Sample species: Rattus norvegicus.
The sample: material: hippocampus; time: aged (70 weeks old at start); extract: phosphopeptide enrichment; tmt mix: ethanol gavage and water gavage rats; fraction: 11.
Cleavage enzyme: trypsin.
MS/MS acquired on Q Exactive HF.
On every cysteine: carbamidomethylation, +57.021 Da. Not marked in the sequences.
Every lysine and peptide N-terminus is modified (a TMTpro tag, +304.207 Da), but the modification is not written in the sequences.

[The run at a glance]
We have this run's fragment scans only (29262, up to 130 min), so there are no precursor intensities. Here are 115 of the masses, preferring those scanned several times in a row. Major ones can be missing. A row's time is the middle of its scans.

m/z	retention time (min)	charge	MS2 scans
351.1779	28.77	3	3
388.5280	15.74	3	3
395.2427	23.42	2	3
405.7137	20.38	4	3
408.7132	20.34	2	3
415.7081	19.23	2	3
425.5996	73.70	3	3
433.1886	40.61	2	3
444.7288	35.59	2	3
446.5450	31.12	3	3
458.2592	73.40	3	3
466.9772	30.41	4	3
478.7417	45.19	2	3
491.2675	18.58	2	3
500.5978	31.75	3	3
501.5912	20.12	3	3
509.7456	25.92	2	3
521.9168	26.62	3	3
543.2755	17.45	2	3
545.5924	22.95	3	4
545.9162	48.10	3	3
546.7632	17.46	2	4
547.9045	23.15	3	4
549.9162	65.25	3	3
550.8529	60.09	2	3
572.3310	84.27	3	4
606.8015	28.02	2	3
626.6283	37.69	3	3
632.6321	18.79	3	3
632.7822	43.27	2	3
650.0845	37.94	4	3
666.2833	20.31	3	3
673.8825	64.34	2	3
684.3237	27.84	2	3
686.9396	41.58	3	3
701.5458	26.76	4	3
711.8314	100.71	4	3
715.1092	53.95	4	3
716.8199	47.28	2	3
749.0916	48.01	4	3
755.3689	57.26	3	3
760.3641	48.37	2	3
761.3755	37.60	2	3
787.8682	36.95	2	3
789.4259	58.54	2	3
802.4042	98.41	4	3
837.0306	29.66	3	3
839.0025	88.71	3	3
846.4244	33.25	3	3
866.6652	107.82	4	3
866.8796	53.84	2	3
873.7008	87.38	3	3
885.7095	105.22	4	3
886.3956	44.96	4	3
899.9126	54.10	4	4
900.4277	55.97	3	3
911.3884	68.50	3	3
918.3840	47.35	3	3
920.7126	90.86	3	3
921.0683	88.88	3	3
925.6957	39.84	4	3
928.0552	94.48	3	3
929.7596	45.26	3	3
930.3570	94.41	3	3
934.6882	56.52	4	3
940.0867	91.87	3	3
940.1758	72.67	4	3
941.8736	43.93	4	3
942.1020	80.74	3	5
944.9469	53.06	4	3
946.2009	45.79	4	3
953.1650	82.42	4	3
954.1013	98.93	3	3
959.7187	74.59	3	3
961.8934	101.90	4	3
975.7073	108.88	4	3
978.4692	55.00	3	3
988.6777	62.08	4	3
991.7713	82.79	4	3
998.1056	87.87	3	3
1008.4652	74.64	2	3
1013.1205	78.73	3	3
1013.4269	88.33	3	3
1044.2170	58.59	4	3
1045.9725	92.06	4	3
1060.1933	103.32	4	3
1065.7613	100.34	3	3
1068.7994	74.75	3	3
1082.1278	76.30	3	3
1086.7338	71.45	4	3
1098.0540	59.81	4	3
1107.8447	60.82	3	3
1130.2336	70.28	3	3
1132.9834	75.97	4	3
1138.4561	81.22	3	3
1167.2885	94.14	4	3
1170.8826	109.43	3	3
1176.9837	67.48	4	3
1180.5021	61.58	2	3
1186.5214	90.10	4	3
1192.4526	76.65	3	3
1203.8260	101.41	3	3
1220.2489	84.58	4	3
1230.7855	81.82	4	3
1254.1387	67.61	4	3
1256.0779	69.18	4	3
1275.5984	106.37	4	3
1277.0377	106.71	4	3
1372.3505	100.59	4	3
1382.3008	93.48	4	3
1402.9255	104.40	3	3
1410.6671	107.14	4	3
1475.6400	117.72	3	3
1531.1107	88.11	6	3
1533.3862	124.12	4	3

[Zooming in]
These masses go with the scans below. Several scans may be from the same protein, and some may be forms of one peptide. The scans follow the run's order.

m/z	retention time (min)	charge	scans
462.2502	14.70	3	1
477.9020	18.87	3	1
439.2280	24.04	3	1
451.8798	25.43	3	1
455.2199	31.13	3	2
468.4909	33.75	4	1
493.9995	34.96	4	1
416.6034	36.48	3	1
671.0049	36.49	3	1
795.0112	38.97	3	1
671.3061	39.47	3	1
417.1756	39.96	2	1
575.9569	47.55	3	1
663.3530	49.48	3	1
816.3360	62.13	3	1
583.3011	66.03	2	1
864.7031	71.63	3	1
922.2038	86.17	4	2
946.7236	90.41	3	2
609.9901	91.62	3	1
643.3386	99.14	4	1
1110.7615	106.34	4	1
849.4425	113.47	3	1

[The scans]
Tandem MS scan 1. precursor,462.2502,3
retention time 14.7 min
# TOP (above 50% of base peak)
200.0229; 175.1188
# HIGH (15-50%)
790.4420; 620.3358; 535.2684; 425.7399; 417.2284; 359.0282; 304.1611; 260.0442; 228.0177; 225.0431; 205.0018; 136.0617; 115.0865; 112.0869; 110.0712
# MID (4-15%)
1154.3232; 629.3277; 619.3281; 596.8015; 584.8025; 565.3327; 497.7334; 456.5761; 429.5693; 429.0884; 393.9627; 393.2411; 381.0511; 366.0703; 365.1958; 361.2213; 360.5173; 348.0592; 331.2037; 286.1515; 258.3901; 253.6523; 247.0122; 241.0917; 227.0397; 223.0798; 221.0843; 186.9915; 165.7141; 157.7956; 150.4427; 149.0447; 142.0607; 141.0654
What it could be:
1. DDERPHRR (65%)
2. anything else (35%)
Source protein: Eukaryotic translation initiation factor 3 subunit A (Eif3a, Q1JU68), if the peptide is right
Fragment annotation: H immonium (110.0712); R-NH3 immonium (112.0869); y1 (175.1188); y5(2+) (361.2213); y6-NH3(2+) (417.2284); y6(2+) (425.7399); p-NH3(3+) (456.5761); b2 (535.2684); y4 (565.3327)

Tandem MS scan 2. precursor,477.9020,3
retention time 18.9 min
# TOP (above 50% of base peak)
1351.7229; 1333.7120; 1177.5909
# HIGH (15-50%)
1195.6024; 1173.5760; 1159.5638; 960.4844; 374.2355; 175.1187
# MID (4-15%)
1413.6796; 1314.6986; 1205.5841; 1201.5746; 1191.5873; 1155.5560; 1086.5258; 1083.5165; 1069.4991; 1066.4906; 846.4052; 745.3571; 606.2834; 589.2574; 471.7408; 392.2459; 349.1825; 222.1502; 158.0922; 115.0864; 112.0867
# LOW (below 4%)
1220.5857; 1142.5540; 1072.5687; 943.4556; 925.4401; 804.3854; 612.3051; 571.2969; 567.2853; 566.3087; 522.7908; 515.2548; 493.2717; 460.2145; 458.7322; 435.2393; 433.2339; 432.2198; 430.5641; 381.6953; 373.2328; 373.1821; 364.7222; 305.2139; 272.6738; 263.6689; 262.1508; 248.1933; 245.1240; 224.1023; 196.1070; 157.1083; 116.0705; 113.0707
What it could be:
1. S[+79.9663]PTRQESSR (98%)
Source protein: Serine/arginine repetitive matrix 2 (Srrm2, A0A8I6A2Y2)
Fragment annotation: R-NH3 immonium (112.0867); y1-H2O (157.1083); y1-NH3 (158.0922); y1 (175.1187); y2-NH3 (245.1240); y2 (262.1508); whole tag (305.2139); y3 (349.1825); b4-H3PO4(2+) (364.7222); y6-NH3(2+) (373.1821); y6(2+) (381.6953); y7(2+) (432.2198); y4-H2O (460.2145); y8-H2O(2+) (471.7408); b6-H3PO4(2+) (493.2717); internal TRQE (515.2548); y5-NH3 (589.2574); y5 (606.2834); internal PTRQE (612.3051); y6-NH3 (745.3571); y7-NH3 (846.4052); y8-NH3 (943.4556); y8 (960.4844); b6-NH3 (1066.4906); b7-H3PO4 (1072.5687); b6 (1083.5165)

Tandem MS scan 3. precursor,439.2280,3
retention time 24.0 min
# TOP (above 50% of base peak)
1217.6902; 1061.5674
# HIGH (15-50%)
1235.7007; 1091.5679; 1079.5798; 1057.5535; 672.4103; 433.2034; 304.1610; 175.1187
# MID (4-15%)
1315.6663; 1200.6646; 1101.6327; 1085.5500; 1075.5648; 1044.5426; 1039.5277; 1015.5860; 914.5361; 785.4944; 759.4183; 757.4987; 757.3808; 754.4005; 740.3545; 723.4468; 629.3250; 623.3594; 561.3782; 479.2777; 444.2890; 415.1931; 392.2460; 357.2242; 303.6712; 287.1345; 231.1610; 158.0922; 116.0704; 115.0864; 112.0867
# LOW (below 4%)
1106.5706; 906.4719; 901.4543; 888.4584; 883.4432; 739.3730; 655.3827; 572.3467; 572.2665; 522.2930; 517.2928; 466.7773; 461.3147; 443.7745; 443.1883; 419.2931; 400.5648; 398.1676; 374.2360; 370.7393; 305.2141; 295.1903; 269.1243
What it could be:
1. RQT[+79.9663]IEER (99%)
Source protein: Eukaryotic translation initiation factor 3 subunit A (Eif3a, Q1JU68)
Fragment annotation: R-NH3 immonium (112.0867); y1-NH3 (158.0922); y1 (175.1187); b1(2+) (231.1610); y2-NH3 (287.1345); b2(2+) (295.1903); y2 (304.1610); whole tag (305.2141); y3-H2O (415.1931); y3 (433.2034); b1 (461.3147); b6-H3PO4(2+) (522.2930); a2 (561.3782); b2-NH3 (572.3467); y5-H3PO4 (629.3250); b3-H3PO4 (672.4103); y6-H3PO4 (757.3808); b4-H3PO4 (785.4944); b5-H3PO4 (914.5361); p (1315.6663)

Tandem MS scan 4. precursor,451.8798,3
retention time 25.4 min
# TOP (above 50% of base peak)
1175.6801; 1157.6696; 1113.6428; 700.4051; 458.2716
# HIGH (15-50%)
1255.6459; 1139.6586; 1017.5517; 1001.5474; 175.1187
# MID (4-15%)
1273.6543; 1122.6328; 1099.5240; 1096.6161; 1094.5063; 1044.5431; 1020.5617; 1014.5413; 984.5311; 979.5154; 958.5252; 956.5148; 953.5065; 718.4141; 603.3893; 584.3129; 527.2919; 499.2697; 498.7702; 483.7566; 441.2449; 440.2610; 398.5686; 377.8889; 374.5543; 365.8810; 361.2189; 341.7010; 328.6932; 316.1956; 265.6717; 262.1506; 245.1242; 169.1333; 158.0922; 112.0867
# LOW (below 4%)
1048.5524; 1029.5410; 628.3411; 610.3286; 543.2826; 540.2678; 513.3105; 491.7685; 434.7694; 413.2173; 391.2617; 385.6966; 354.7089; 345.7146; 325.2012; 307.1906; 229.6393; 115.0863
What it could be:
1. S[+79.9663]RTS[+79.9663]PVSR (98%)
Source protein: Serine/arginine repetitive matrix 2 (Srrm2, A0A8I6A2Y2)
Fragment annotation: R-NH3 immonium (112.0867); y1-NH3 (158.0922); y1 (175.1187); y4(2+) (229.6393); y2-NH3 (245.1242); y2 (262.1506); b2-H3PO4(2+) (265.6717); b3-H3PO4(2+) (316.1956); y3 (361.2189); y4-H2O (440.2610); y4-NH3 (441.2449); y4 (458.2716); y5-H3PO4 (527.2919); y6-H3PO4 (628.3411)

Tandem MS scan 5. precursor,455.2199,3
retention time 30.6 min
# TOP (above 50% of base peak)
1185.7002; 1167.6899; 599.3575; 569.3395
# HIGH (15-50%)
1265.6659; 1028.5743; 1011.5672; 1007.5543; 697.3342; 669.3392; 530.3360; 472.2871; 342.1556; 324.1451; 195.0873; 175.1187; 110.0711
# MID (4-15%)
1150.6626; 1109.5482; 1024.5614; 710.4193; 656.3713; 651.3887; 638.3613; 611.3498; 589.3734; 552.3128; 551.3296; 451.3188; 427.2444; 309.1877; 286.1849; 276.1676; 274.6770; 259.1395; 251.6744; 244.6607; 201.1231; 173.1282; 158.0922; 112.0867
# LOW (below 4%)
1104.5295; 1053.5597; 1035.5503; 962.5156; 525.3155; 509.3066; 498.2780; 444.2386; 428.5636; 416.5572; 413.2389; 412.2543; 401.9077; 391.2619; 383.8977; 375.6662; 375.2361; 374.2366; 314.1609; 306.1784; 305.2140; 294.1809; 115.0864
What it could be:
1. S[+79.9663]RS[+79.9663]PPVTR (99%)
Source protein: Serine/arginine repetitive matrix 2 (Srrm2, A0A8I6A2Y2)
Fragment annotation: R-NH3 immonium (112.0867); y1-NH3 (158.0922); y1 (175.1187); y2-NH3 (259.1395); y2 (276.1676); internal PPV (294.1809); whole tag (305.2140); y3 (375.2361); y4 (472.2871); b2-H3PO4 (530.3360); y5-H2O (551.3296); y5-NH3 (552.3128); y5 (569.3395); y6-H3PO4 (638.3613); b3-H3PO4 (697.3342)

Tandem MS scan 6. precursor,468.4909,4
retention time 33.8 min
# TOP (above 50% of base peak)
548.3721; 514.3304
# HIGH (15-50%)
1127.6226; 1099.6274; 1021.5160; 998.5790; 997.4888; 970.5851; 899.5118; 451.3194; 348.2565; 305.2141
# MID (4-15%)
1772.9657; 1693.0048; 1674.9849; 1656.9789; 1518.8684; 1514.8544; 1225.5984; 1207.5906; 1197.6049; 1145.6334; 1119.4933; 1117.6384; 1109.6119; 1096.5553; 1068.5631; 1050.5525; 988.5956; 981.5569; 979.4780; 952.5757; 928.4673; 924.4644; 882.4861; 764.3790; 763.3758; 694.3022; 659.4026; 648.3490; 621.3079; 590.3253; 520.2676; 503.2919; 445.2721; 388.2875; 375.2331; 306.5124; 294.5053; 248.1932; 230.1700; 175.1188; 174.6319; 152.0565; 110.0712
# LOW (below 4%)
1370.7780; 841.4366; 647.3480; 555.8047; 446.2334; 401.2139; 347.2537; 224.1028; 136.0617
What it could be:
1. RGS[+79.9663]RSS[+79.9663]VEPK (60%)
2. RGSRS[+79.9663]S[+79.9663]VEPK (20%)
3. RGS[+79.9663]RS[+79.9663]SVEPK (20%)
These differ only in where the modification sits.
Source protein: Serine/arginine repetitive matrix 2 (Srrm2, A0A8I6A2Y2)
Fragment annotation, assuming the first: whole tag (305.2141); y1 (451.3194); y2 (548.3721); y3-H2O (659.4026); b4 (841.4366); b5 (928.4673); b6-H3PO4 (997.4888); b7-H3PO4 (1096.5553); b8-H3PO4 (1225.5984)

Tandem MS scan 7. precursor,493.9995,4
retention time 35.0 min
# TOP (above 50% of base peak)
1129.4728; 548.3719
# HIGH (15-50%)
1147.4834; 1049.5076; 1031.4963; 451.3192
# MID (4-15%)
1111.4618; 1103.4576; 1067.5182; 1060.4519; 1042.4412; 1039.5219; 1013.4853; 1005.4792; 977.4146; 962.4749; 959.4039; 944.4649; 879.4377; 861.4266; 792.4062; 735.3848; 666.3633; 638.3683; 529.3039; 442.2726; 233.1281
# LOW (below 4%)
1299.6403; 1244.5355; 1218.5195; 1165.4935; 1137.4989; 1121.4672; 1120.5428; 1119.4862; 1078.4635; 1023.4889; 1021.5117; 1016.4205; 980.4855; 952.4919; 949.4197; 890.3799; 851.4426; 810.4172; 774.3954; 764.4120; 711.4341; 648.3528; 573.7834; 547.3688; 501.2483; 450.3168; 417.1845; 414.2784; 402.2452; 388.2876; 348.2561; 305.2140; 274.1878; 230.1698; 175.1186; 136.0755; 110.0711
What it could be:
1. HSHS[+79.9663]GSTSPYPK (95%)
Source protein: Serine/arginine repetitive matrix 2 (Srrm2, A0A8I6A2Y2)
Fragment annotation: H immonium (110.0711); Y immonium (136.0755); whole tag (305.2140); a1 (414.2784); b4(2+) (417.1845); b1 (442.2726); y1 (451.3192); b2 (529.3039); y2 (548.3719); a3 (638.3683); b3-H2O (648.3528); b3 (666.3633); y3 (711.4341); b4-H3PO4 (735.3848); b5-H3PO4 (792.4062); b6-H3PO4 (879.4377); b5 (890.3799); a6 (949.4197); b6-H2O (959.4039); b6 (977.4146); b7-H3PO4 (980.4855); b7-H2O (1060.4519); b8-H3PO4 (1067.5182); b7 (1078.4635); a8 (1137.4989); b8-H2O (1147.4834); b8 (1165.4935); b9-H2O (1244.5355)

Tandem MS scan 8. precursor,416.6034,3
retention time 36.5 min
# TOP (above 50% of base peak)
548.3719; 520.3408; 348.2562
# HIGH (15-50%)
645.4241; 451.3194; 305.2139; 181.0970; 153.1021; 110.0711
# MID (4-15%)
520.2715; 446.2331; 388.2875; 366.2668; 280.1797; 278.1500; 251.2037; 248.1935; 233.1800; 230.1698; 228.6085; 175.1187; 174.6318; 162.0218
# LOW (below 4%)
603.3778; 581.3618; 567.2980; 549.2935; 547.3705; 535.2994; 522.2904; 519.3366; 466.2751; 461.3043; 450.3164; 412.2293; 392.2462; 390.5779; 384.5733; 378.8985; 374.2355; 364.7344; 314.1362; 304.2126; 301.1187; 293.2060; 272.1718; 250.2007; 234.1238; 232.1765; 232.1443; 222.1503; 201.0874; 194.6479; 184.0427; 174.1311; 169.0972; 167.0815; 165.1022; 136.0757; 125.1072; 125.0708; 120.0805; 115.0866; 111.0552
What it could be:
1. AGLGPPK (75%)
2. anything else (25%)
Source protein: MAX network transcriptional repressor (Mnt, A0ABK0M8B1), if the peptide is right
Fragment annotation: whole tag (305.2139); a1 (348.2562); y1 (451.3194); y2 (548.3719); b4 (603.3778); y3 (645.4241)

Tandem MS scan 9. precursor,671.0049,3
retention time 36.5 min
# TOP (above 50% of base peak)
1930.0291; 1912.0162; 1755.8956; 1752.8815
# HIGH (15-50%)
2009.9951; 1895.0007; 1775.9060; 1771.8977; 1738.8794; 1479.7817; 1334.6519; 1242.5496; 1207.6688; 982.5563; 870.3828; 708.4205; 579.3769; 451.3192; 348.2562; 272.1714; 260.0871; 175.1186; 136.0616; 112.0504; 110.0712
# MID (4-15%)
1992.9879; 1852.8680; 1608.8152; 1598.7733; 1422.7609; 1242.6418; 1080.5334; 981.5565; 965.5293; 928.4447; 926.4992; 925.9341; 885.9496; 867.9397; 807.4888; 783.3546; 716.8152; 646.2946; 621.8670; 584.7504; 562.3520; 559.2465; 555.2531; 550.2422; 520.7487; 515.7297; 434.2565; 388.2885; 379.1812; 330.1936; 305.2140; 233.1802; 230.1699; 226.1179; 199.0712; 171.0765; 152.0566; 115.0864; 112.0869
What it could be:
1. ERS[+79.9663]GSESSVEQK (98%)
Source protein: Serine/arginine repetitive matrix 2 (Srrm2, A0A8I6A2Y2)
Fragment annotation: R-NH3 immonium (112.0869); whole tag (305.2140); b3-H3PO4(2+) (330.1936); b3(2+) (379.1812); b1 (434.2565); y1 (451.3192); b6(2+) (515.7297); b7-H2O(2+) (550.2422); b7(2+) (559.2465); y2 (579.3769); y3 (708.4205); b10(2+) (716.8152); y4 (807.4888); y6 (981.5565); b10-H3PO4 (1334.6519); y11-H3PO4 (1479.7817)

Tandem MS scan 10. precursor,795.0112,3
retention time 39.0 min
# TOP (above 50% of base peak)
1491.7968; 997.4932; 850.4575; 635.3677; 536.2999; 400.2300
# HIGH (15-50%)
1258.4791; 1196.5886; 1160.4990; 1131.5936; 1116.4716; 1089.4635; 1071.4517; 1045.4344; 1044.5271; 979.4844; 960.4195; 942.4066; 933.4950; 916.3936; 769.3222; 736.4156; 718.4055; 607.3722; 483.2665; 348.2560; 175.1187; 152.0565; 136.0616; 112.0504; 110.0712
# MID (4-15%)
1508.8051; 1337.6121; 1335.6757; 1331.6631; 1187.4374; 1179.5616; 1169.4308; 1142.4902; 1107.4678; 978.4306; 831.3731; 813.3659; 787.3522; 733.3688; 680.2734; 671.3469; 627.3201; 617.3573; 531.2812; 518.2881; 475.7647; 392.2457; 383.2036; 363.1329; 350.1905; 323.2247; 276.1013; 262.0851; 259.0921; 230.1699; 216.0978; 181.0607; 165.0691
What it could be:
1. SGSVTNM[+15.9949]QAEECSTT[+79.9663]PQR (95%)
Source protein: Serine/arginine repetitive matrix 2 (Srrm2, A0A8I6A2Y2)
Fragment annotation: y1 (175.1187); internal TN (216.0978); internal EE (259.0921); internal NM[+15.9949] (262.0851); internal M[+15.9949]Q (276.1013); internal TNM[+15.9949] (363.1329); y3-NH3 (383.2036); b1 (392.2457); y3 (400.2300); y4-H3PO4 (483.2665); b3-H2O (518.2881); b3 (536.2999); a4 (607.3722); b4-H2O (617.3573); b4 (635.3677); y6-H3PO4 (671.3469); b5-H2O (718.4055); b5 (736.4156); y6 (769.3222); y7-H3PO4 (831.3731); b6 (850.4575); b7-CH4SO (933.4950); y8-H3PO4 (960.4195); b7-H2O (979.4844); b7 (997.4932); y9-H3PO4 (1089.4635); y10-H3PO4 (1160.4990); y9-H2O (1169.4308); b9-NH3 (1179.5616); y9 (1187.4374); b9 (1196.5886); y10 (1258.4791)

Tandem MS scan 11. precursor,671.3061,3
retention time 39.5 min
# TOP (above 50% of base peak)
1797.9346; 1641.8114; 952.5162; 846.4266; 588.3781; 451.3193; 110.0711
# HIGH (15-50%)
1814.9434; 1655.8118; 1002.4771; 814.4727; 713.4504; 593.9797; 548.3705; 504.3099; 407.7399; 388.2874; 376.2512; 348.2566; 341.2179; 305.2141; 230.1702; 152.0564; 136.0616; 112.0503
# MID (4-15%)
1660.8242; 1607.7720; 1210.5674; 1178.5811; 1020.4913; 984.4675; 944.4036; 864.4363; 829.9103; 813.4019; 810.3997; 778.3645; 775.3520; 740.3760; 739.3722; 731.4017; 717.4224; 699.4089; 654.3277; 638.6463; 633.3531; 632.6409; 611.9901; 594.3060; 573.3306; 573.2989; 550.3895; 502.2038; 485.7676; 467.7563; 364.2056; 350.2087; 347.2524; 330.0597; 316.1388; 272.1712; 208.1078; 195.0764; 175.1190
What it could be:
1. AQS[+79.9663]GTDSS[+79.9663]PEHK (55%)
2. AQSGT[+79.9663]DSS[+79.9663]PEHK (30%)
3. AQS[+79.9663]GTDS[+79.9663]SPEHK (10%)
These differ only in where the modification sits.
Source protein: Serine/arginine repetitive matrix 2 (Srrm2, A0A8I6A2Y2)
Fragment annotation, assuming the first: H immonium (110.0711); whole tag (305.2141); a1 (348.2566); y3-H2O(2+) (350.2087); b1 (376.2512); y4(2+) (407.7399); y1 (451.3193); y6-H3PO4(2+) (485.7676); b2 (504.3099); b3-H3PO4 (573.3306); y2 (588.3781); p-H3PO4(3+) (638.6463); y3-H2O (699.4089); y3 (717.4224); b5-H3PO4 (731.4017); y4 (814.4727); b6-H3PO4 (846.4266); b6 (944.4036)

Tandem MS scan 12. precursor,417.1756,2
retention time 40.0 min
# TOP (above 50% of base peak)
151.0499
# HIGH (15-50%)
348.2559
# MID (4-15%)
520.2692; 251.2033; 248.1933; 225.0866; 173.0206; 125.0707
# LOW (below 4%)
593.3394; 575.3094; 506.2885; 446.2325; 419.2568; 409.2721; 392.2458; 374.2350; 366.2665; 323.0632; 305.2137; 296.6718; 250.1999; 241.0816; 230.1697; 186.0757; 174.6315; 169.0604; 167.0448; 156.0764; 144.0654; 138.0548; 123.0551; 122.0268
What it could be: no confident match

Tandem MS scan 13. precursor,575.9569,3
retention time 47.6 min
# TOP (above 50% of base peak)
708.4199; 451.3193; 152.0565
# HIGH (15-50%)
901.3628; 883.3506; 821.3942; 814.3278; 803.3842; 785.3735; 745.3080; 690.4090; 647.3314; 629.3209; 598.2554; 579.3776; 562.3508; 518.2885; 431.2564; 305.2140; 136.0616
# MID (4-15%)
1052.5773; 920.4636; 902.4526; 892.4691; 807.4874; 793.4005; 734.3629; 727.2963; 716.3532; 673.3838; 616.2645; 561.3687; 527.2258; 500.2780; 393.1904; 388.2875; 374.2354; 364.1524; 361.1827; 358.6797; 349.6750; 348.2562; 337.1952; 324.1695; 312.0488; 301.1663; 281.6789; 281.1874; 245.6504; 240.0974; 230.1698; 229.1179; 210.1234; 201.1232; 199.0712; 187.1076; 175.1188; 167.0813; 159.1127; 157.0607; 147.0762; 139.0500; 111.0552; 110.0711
Relative to scan 9, the neutral mass is about 285.14 Da lighter. Shared peaks include that scan's y1, y2, y3 and y4.
What it could be:
1. S[+79.9663]GSESSVEQK (99%)
Source protein: Serine/arginine repetitive matrix 2 (Srrm2, A0A8I6A2Y2)
Fragment annotation: internal SV-CO (159.1127); internal SV (187.1076); internal VE-CO (201.1232); internal VE (229.1179); y2-NH3(2+) (281.6789); whole tag (305.2140); b2-H3PO4 (431.2564); y1 (451.3193); b3-H3PO4 (518.2885); y2-H2O (561.3687); y2-NH3 (562.3508); y2 (579.3776); b3-H2O (598.2554); b3 (616.2645); b4-H3PO4 (647.3314); y3-H2O (690.4090); y3 (708.4199); b4-H2O (727.2963); b5-H3PO4 (734.3629); b4 (745.3080); y4 (807.4874); b5-H2O (814.3278); b6-H3PO4 (821.3942); b6-H2O (901.3628); b7-H3PO4 (920.4636)

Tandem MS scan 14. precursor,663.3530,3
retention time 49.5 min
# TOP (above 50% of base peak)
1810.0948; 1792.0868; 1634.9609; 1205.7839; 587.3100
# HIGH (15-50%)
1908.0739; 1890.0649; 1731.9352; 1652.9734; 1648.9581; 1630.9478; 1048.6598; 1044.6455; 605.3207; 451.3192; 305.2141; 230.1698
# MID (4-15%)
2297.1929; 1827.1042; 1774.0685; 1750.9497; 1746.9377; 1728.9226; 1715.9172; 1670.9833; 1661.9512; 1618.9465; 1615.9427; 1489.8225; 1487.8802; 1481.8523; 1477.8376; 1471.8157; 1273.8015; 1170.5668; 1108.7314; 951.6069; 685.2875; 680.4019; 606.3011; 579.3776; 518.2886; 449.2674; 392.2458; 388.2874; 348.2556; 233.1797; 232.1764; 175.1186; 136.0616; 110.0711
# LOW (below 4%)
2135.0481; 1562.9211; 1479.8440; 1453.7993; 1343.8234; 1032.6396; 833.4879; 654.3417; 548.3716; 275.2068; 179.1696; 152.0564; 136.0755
What it could be:
1. SGS[+79.9663]S[+79.9663]PPKQK (99%)
Source protein: Serine/arginine repetitive matrix 2 (Srrm2, A0A8I6A2Y2)
Fragment annotation: whole tag (305.2141); b1 (392.2458); b2 (449.2674); y1 (451.3192); b3-H3PO4 (518.2886); y2 (579.3776); b4-H3PO4 (685.2875); y4 (1108.7314); y5 (1205.7839)

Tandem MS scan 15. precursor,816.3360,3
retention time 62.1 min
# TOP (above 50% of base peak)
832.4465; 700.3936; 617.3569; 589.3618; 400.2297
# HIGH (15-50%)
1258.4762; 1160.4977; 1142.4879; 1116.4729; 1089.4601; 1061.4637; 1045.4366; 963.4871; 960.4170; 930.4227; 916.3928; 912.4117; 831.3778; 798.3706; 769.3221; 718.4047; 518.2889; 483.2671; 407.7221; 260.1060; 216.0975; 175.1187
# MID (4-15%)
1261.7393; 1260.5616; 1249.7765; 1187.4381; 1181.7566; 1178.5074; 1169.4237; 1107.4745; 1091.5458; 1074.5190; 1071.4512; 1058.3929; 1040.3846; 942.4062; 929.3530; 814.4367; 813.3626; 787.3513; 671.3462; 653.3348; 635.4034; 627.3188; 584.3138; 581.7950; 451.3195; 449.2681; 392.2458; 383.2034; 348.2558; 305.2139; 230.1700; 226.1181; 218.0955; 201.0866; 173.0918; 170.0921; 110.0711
Against scan 10, the neutral mass is about 63.97 Da heavier. Shared peaks include scan 10's b1, y1, y3, y6, y9 and y10. Moved by the same mass: that scan's b7 to 1061.4637, b9 to 1260.5616.
What it could be:
1. SGS[+79.9663]VTNMQAEECSTT[+79.9663]PQR (98%)
Source protein: Serine/arginine repetitive matrix 2 (Srrm2, A0A8I6A2Y2)
Fragment annotation: internal AE-CO (173.0918); y1 (175.1187); internal AE (201.0866); internal TN (216.0975); internal PQ (226.1181); internal MQ (260.1060); whole tag (305.2139); y3-NH3 (383.2034); b1 (392.2458); y3 (400.2297); b2 (449.2681); y4-H3PO4 (483.2671); b3-H3PO4 (518.2889); y5-H3PO4 (584.3138); b4-H3PO4 (617.3569); y6-H3PO4 (671.3462); b5-H3PO4 (718.4047); y6 (769.3221); b5-H2O (798.3706); y7-H3PO4 (831.3778); b6-H3PO4 (832.4465); b6-H2O (912.4117); y7 (929.3530); b6 (930.4227); y8-H3PO4 (960.4170); b7-H3PO4 (963.4871); y8-H2O (1040.3846); y8 (1058.3929); b7 (1061.4637); y9-H3PO4 (1089.4601); b8-H3PO4 (1091.5458); y10-H3PO4 (1160.4977); y9-H2O (1169.4237); y9 (1187.4381); y10 (1258.4762); b9 (1260.5616)

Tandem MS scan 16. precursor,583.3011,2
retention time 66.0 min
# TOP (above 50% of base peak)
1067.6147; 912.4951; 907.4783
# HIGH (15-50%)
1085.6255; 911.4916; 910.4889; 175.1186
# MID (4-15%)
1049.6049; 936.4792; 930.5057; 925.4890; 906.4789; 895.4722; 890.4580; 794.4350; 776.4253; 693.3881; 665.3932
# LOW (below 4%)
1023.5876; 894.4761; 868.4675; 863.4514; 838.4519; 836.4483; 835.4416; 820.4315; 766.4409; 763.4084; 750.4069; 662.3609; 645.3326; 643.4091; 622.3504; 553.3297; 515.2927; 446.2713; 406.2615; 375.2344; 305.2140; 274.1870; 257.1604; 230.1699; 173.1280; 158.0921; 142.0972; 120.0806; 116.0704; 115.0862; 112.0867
What it could be:
1. TFS[+79.9663]ATVR (90%)
Source protein: Calcium-regulated heat stable protein 1 (Carhsp1, Q9WU49)
Fragment annotation: R-NH3 immonium (112.0867); F immonium (120.0806); y1-NH3 (158.0921); y1 (175.1186); y2-NH3 (257.1604); y2 (274.1870); whole tag (305.2140); y3 (375.2344); b1 (406.2615); y4 (446.2713); y5-H3PO4 (515.2927); b2 (553.3297); b3-H3PO4 (622.3504); y6-H3PO4 (662.3609); b4-H3PO4 (693.3881); b5-H3PO4 (794.4350)

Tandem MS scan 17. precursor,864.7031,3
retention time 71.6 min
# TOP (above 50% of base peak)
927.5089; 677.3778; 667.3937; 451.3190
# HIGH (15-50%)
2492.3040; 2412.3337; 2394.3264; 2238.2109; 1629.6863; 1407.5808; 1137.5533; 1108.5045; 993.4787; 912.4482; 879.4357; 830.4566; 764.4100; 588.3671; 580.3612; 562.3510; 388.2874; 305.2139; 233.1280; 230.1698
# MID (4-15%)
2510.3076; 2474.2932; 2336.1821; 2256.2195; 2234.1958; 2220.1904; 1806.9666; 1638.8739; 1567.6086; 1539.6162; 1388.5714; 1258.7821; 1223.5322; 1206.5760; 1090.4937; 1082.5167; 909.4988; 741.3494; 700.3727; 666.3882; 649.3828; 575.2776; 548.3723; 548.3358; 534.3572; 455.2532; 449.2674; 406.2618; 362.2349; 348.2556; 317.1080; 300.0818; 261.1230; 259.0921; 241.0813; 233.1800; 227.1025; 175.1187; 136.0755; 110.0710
What it could be:
1. GSLDSDNDDS[+79.9663]DCPYSEK (99%)
Source protein: Electrogenic sodium bicarbonate cotransporter 1 (Slc4a4, Q9JI66)
Fragment annotation: Y immonium (136.0755); internal PY-CO (233.1280); internal PY (261.1230); whole tag (305.2139); internal SDN (317.1080); b1 (362.2349); b2 (449.2674); y1 (451.3190); y5-H2O(2+) (455.2532); a3 (534.3572); b3 (562.3510); y2 (580.3612); y3-H2O (649.3828); y3 (667.3937); b4 (677.3778); b5 (764.4100); y4 (830.4566); b6 (879.4357); y5-H2O (909.4988); y5 (927.5089); b7 (993.4787); b8-H2O (1090.4937); b8 (1108.5045); b9 (1223.5322); b11-H3PO4 (1407.5808); b12-H3PO4 (1567.6086)

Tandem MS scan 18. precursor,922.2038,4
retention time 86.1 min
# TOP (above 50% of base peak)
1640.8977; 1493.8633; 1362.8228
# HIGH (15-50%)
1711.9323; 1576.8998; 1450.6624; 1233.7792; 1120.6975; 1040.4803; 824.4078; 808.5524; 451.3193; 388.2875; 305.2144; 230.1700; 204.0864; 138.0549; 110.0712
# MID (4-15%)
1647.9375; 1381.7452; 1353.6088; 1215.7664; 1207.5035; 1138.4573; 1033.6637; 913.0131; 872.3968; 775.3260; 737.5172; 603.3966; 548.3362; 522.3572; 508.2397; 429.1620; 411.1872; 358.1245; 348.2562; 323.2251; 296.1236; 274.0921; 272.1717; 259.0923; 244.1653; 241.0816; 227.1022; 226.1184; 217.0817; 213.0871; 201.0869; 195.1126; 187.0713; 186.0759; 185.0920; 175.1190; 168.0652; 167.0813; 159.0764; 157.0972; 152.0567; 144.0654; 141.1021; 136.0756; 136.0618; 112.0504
What it could be: no reliable match

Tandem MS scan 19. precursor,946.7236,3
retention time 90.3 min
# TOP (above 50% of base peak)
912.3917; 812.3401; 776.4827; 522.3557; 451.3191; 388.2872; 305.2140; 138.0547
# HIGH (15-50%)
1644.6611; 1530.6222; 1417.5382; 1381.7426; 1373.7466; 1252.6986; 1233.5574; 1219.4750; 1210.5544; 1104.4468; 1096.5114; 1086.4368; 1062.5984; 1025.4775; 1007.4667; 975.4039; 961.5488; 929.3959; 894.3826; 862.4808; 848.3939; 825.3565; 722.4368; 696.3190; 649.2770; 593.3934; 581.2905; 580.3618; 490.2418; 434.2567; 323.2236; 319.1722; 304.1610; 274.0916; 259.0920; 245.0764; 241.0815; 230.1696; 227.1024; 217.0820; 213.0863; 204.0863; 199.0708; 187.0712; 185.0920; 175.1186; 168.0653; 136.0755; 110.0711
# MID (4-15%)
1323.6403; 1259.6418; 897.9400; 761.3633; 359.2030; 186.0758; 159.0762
What it could be:
1. EM[+15.9949]DESLANLS[+79.9663]EDEYYSEEER (99%)
Source protein: Lysine-specific histone demethylase (Kdm1a, A0ABK0LI04)
Fragment annotation: Y immonium (136.0755); y1 (175.1186); y2 (304.1610); whole tag (305.2140); b1 (434.2567); b2 (581.2905); y5 (649.2770); b3 (696.3190); b4-CH4SO (761.3633); y6 (812.3401); b4 (825.3565); b5-CH4SO (848.3939); b5-H2O (894.3826); b5 (912.3917); y7 (975.4039); b6-H2O (1007.4667); b6 (1025.4775); y8-H2O (1086.4368); b7 (1096.5114); y8 (1104.4468); b8 (1210.5544); y9 (1219.4750); b9-CH4SO (1259.6418); b9 (1323.6403); y11-H3PO4 (1417.5382); y12-H3PO4 (1530.6222); y13-H3PO4 (1644.6611)

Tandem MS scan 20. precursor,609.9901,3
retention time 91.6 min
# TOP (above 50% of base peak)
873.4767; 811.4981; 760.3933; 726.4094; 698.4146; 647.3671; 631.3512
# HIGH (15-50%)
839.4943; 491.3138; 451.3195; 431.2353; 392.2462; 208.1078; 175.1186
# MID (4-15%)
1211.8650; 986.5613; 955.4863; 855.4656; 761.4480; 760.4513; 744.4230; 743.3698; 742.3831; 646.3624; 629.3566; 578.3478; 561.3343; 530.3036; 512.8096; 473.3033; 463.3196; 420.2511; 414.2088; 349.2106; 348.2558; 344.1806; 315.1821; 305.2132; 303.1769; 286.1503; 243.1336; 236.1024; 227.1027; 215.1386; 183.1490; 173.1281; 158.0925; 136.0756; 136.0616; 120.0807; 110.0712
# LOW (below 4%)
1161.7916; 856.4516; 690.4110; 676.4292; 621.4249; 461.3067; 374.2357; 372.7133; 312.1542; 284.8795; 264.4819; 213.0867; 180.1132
What it could be:
1. SVSS[+79.9663]PLLETVQQR (98%)
Source protein: Serine/arginine repetitive matrix 2 (Srrm2, A0A8I6A2Y2)
Fragment annotation: y1-NH3 (158.0925); y1 (175.1186); internal LE-CO (215.1386); internal LE (243.1336); y2-NH3 (286.1503); y2 (303.1769); whole tag (305.2132); internal LET (344.1806); b1 (392.2462); y3-NH3 (414.2088); y3 (431.2353); a2 (463.3196); b2-H2O (473.3033); b2 (491.3138); y4 (530.3036); b3 (578.3478); y5 (631.3512); b4-H3PO4 (647.3671); y6-H2O (742.3831); y6-NH3 (743.3698); b5-H3PO4 (744.4230); y6 (760.3933); y7-H2O (855.4656); y7-NH3 (856.4516); y7 (873.4767); b6 (955.4863); y8 (986.5613)

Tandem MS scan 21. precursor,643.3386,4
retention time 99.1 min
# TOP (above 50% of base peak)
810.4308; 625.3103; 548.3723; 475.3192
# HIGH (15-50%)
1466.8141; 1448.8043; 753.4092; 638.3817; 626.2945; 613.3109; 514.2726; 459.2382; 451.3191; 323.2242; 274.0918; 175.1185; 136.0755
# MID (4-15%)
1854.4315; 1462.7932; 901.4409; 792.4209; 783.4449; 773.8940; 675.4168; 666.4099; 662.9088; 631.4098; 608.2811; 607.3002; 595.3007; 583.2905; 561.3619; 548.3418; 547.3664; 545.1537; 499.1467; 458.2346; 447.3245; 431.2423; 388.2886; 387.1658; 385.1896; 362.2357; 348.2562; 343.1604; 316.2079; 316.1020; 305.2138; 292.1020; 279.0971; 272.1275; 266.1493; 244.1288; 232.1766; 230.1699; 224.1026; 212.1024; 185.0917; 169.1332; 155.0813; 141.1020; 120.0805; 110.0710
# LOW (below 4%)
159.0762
What it could be: not identified

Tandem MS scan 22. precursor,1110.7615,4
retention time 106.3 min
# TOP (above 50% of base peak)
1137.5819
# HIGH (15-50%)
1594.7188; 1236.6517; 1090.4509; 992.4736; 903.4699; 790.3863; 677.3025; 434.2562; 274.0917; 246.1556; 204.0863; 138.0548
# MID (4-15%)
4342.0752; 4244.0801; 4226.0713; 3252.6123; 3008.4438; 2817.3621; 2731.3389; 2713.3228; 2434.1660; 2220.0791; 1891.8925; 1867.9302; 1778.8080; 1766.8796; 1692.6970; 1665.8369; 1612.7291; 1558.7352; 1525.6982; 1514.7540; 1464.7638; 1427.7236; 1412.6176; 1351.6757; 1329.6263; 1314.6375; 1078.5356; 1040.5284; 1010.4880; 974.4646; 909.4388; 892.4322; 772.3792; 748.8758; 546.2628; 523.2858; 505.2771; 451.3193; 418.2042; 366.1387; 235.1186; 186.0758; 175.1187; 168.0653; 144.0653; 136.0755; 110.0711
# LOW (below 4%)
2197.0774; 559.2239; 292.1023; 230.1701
What it could be:
1. EPSGNHT[+79.9663]PPQLS[+79.9663]PSLSQSTYTTGGSLDVPHIIMQGDAR (70%)
2. EPSGNHT[+79.9663]PPQLSPS[+79.9663]LSQSTYTTGGSLDVPHIIMQGDAR (5%)
3. anything else (25%)
These differ only in where the modification sits.
Source protein: Isoform 3 of Ankyrin repeat and sterile alpha motif domain-containing protein 1B (Anks1b, P0C6S7-3) (or a close relative), if the peptide is right
Fragment annotation, assuming the first: H immonium (110.0711); Y immonium (136.0755); y1 (175.1187); internal PH (235.1186); y2 (246.1556); y4 (418.2042); b1 (434.2562); y5 (546.2628); y6 (677.3025); b5-NH3 (772.3792); y7 (790.3863); y8 (903.4699); b6-NH3 (909.4388); y9 (1040.5284); b7-NH3 (1090.4509); y10 (1137.5819); y11 (1236.6517); y12 (1351.6757); b10-NH3 (1412.6176); y13 (1464.7638); b11-NH3 (1525.6982); y16 (1665.8369); b12-NH3 (1692.6970); y17 (1766.8796); y18 (1867.9302); y23 (2434.1660); y26-H2O (2713.3228); y26 (2731.3389)

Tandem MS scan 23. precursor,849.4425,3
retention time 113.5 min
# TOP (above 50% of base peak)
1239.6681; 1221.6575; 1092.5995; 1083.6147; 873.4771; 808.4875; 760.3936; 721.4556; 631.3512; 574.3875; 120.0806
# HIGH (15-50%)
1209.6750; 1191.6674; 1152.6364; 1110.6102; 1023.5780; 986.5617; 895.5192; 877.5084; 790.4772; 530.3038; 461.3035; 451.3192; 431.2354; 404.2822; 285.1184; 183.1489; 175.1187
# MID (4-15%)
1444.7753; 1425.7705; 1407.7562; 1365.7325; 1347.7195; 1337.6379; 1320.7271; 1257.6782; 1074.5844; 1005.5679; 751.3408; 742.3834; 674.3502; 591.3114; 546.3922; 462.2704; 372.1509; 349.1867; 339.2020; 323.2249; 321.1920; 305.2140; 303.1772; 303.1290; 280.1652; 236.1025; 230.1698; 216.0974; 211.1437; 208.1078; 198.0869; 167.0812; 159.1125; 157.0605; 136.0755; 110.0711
Relative to scan 20, the neutral mass is about 718.36 Da heavier. Shared peaks include that scan's y1, y2, y3, y4, y5, y6, y7 and y8. Moved by the same mass: that scan's b1 to 1110.6102 (b8 here), b2 to 1209.6750 (b9 here).
What it could be:
1. VGIFSSQSVSS[+79.9663]PLLETVQQR (95%)
Source protein: Serine/arginine repetitive matrix 2 (Srrm2, A0A8I6A2Y2)
Fragment annotation: F immonium (120.0806); y1 (175.1187); internal PL-CO (183.1489); internal SQ-H2O (198.0869); internal PL (211.1437); internal SQ (216.0974); internal SSQ-H2O (285.1184); internal SSQ (303.1290); y2 (303.1772); whole tag (305.2140); b1 (404.2822); y3 (431.2354); b2 (461.3035); y4 (530.3038); a3 (546.3922); b3 (574.3875); y5 (631.3512); b4 (721.4556); y6-H2O (742.3834); y6 (760.3936); b5-H2O (790.4772); b5 (808.4875); y7 (873.4771); b6-H2O (877.5084); b6 (895.5192); y8 (986.5617); b7-H2O (1005.5679); b7 (1023.5780); y9 (1083.6147); b8-H2O (1092.5995); b8 (1110.6102); y10-H3PO4 (1152.6364); b9-H2O (1191.6674); b9 (1209.6750); y11-H3PO4 (1239.6681); y11 (1337.6379); b11-H3PO4 (1365.7325); y13-H3PO4 (1425.7705)

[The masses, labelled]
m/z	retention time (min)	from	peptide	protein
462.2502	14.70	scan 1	DDERPHRR (uncertain)	Eif3a, if the peptide is right
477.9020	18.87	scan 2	S[+79.9663]PTRQESSR	Srrm2
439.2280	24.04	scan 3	RQT[+79.9663]IEER	Eif3a
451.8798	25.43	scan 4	S[+79.9663]RTS[+79.9663]PVSR	Srrm2
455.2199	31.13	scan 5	S[+79.9663]RS[+79.9663]PPVTR	Srrm2
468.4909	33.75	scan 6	RGS[+79.9663]RSS[+79.9663]VEPK (site uncertain)	Srrm2
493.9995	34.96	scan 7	HSHS[+79.9663]GSTSPYPK	Srrm2
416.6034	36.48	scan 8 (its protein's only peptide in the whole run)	AGLGPPK (uncertain)	Mnt, if the peptide is right (rests on one peptide)
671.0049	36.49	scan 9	ERS[+79.9663]GSESSVEQK	Srrm2
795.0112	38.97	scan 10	SGSVTNM[+15.9949]QAEECSTT[+79.9663]PQR	Srrm2
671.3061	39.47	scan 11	AQS[+79.9663]GTDSS[+79.9663]PEHK (site uncertain)	Srrm2
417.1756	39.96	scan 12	unknown	-
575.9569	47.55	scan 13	S[+79.9663]GSESSVEQK	Srrm2
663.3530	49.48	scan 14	SGS[+79.9663]S[+79.9663]PPKQK	Srrm2
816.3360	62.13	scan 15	SGS[+79.9663]VTNMQAEECSTT[+79.9663]PQR	Srrm2
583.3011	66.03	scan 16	TFS[+79.9663]ATVR	Carhsp1
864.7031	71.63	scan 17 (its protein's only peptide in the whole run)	GSLDSDNDDS[+79.9663]DCPYSEK	Slc4a4 (rests on one peptide)
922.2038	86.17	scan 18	unknown	-
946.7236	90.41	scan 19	EM[+15.9949]DESLANLS[+79.9663]EDEYYSEEER	Kdm1a
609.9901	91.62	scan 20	SVSS[+79.9663]PLLETVQQR	Srrm2
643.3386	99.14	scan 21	unknown	-
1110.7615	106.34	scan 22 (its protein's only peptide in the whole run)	EPSGNHT[+79.9663]PPQLS[+79.9663]PSLSQSTYTTGGSLDVPHIIMQGDAR (uncertain)	Anks1b (or a close relative), if the peptide is right (rests on one peptide)
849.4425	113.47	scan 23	VGIFSSQSVSS[+79.9663]PLLETVQQR	Srrm2

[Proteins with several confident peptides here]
- Scans 2, 4, 5, 6, 7, 9, 10, 11, 13, 14, 15, 20 and 23: 12 peptides of Serine/arginine repetitive matrix 2 (Srrm2, A0A8I6A2Y2). These scans cover residues 793-801, 826-843, 959-970, 1352-1371, 1474-1485, 1573-1584, 1629-1638, 1783-1791, 1849-1856 and 1916-1923 of its 2707 residues.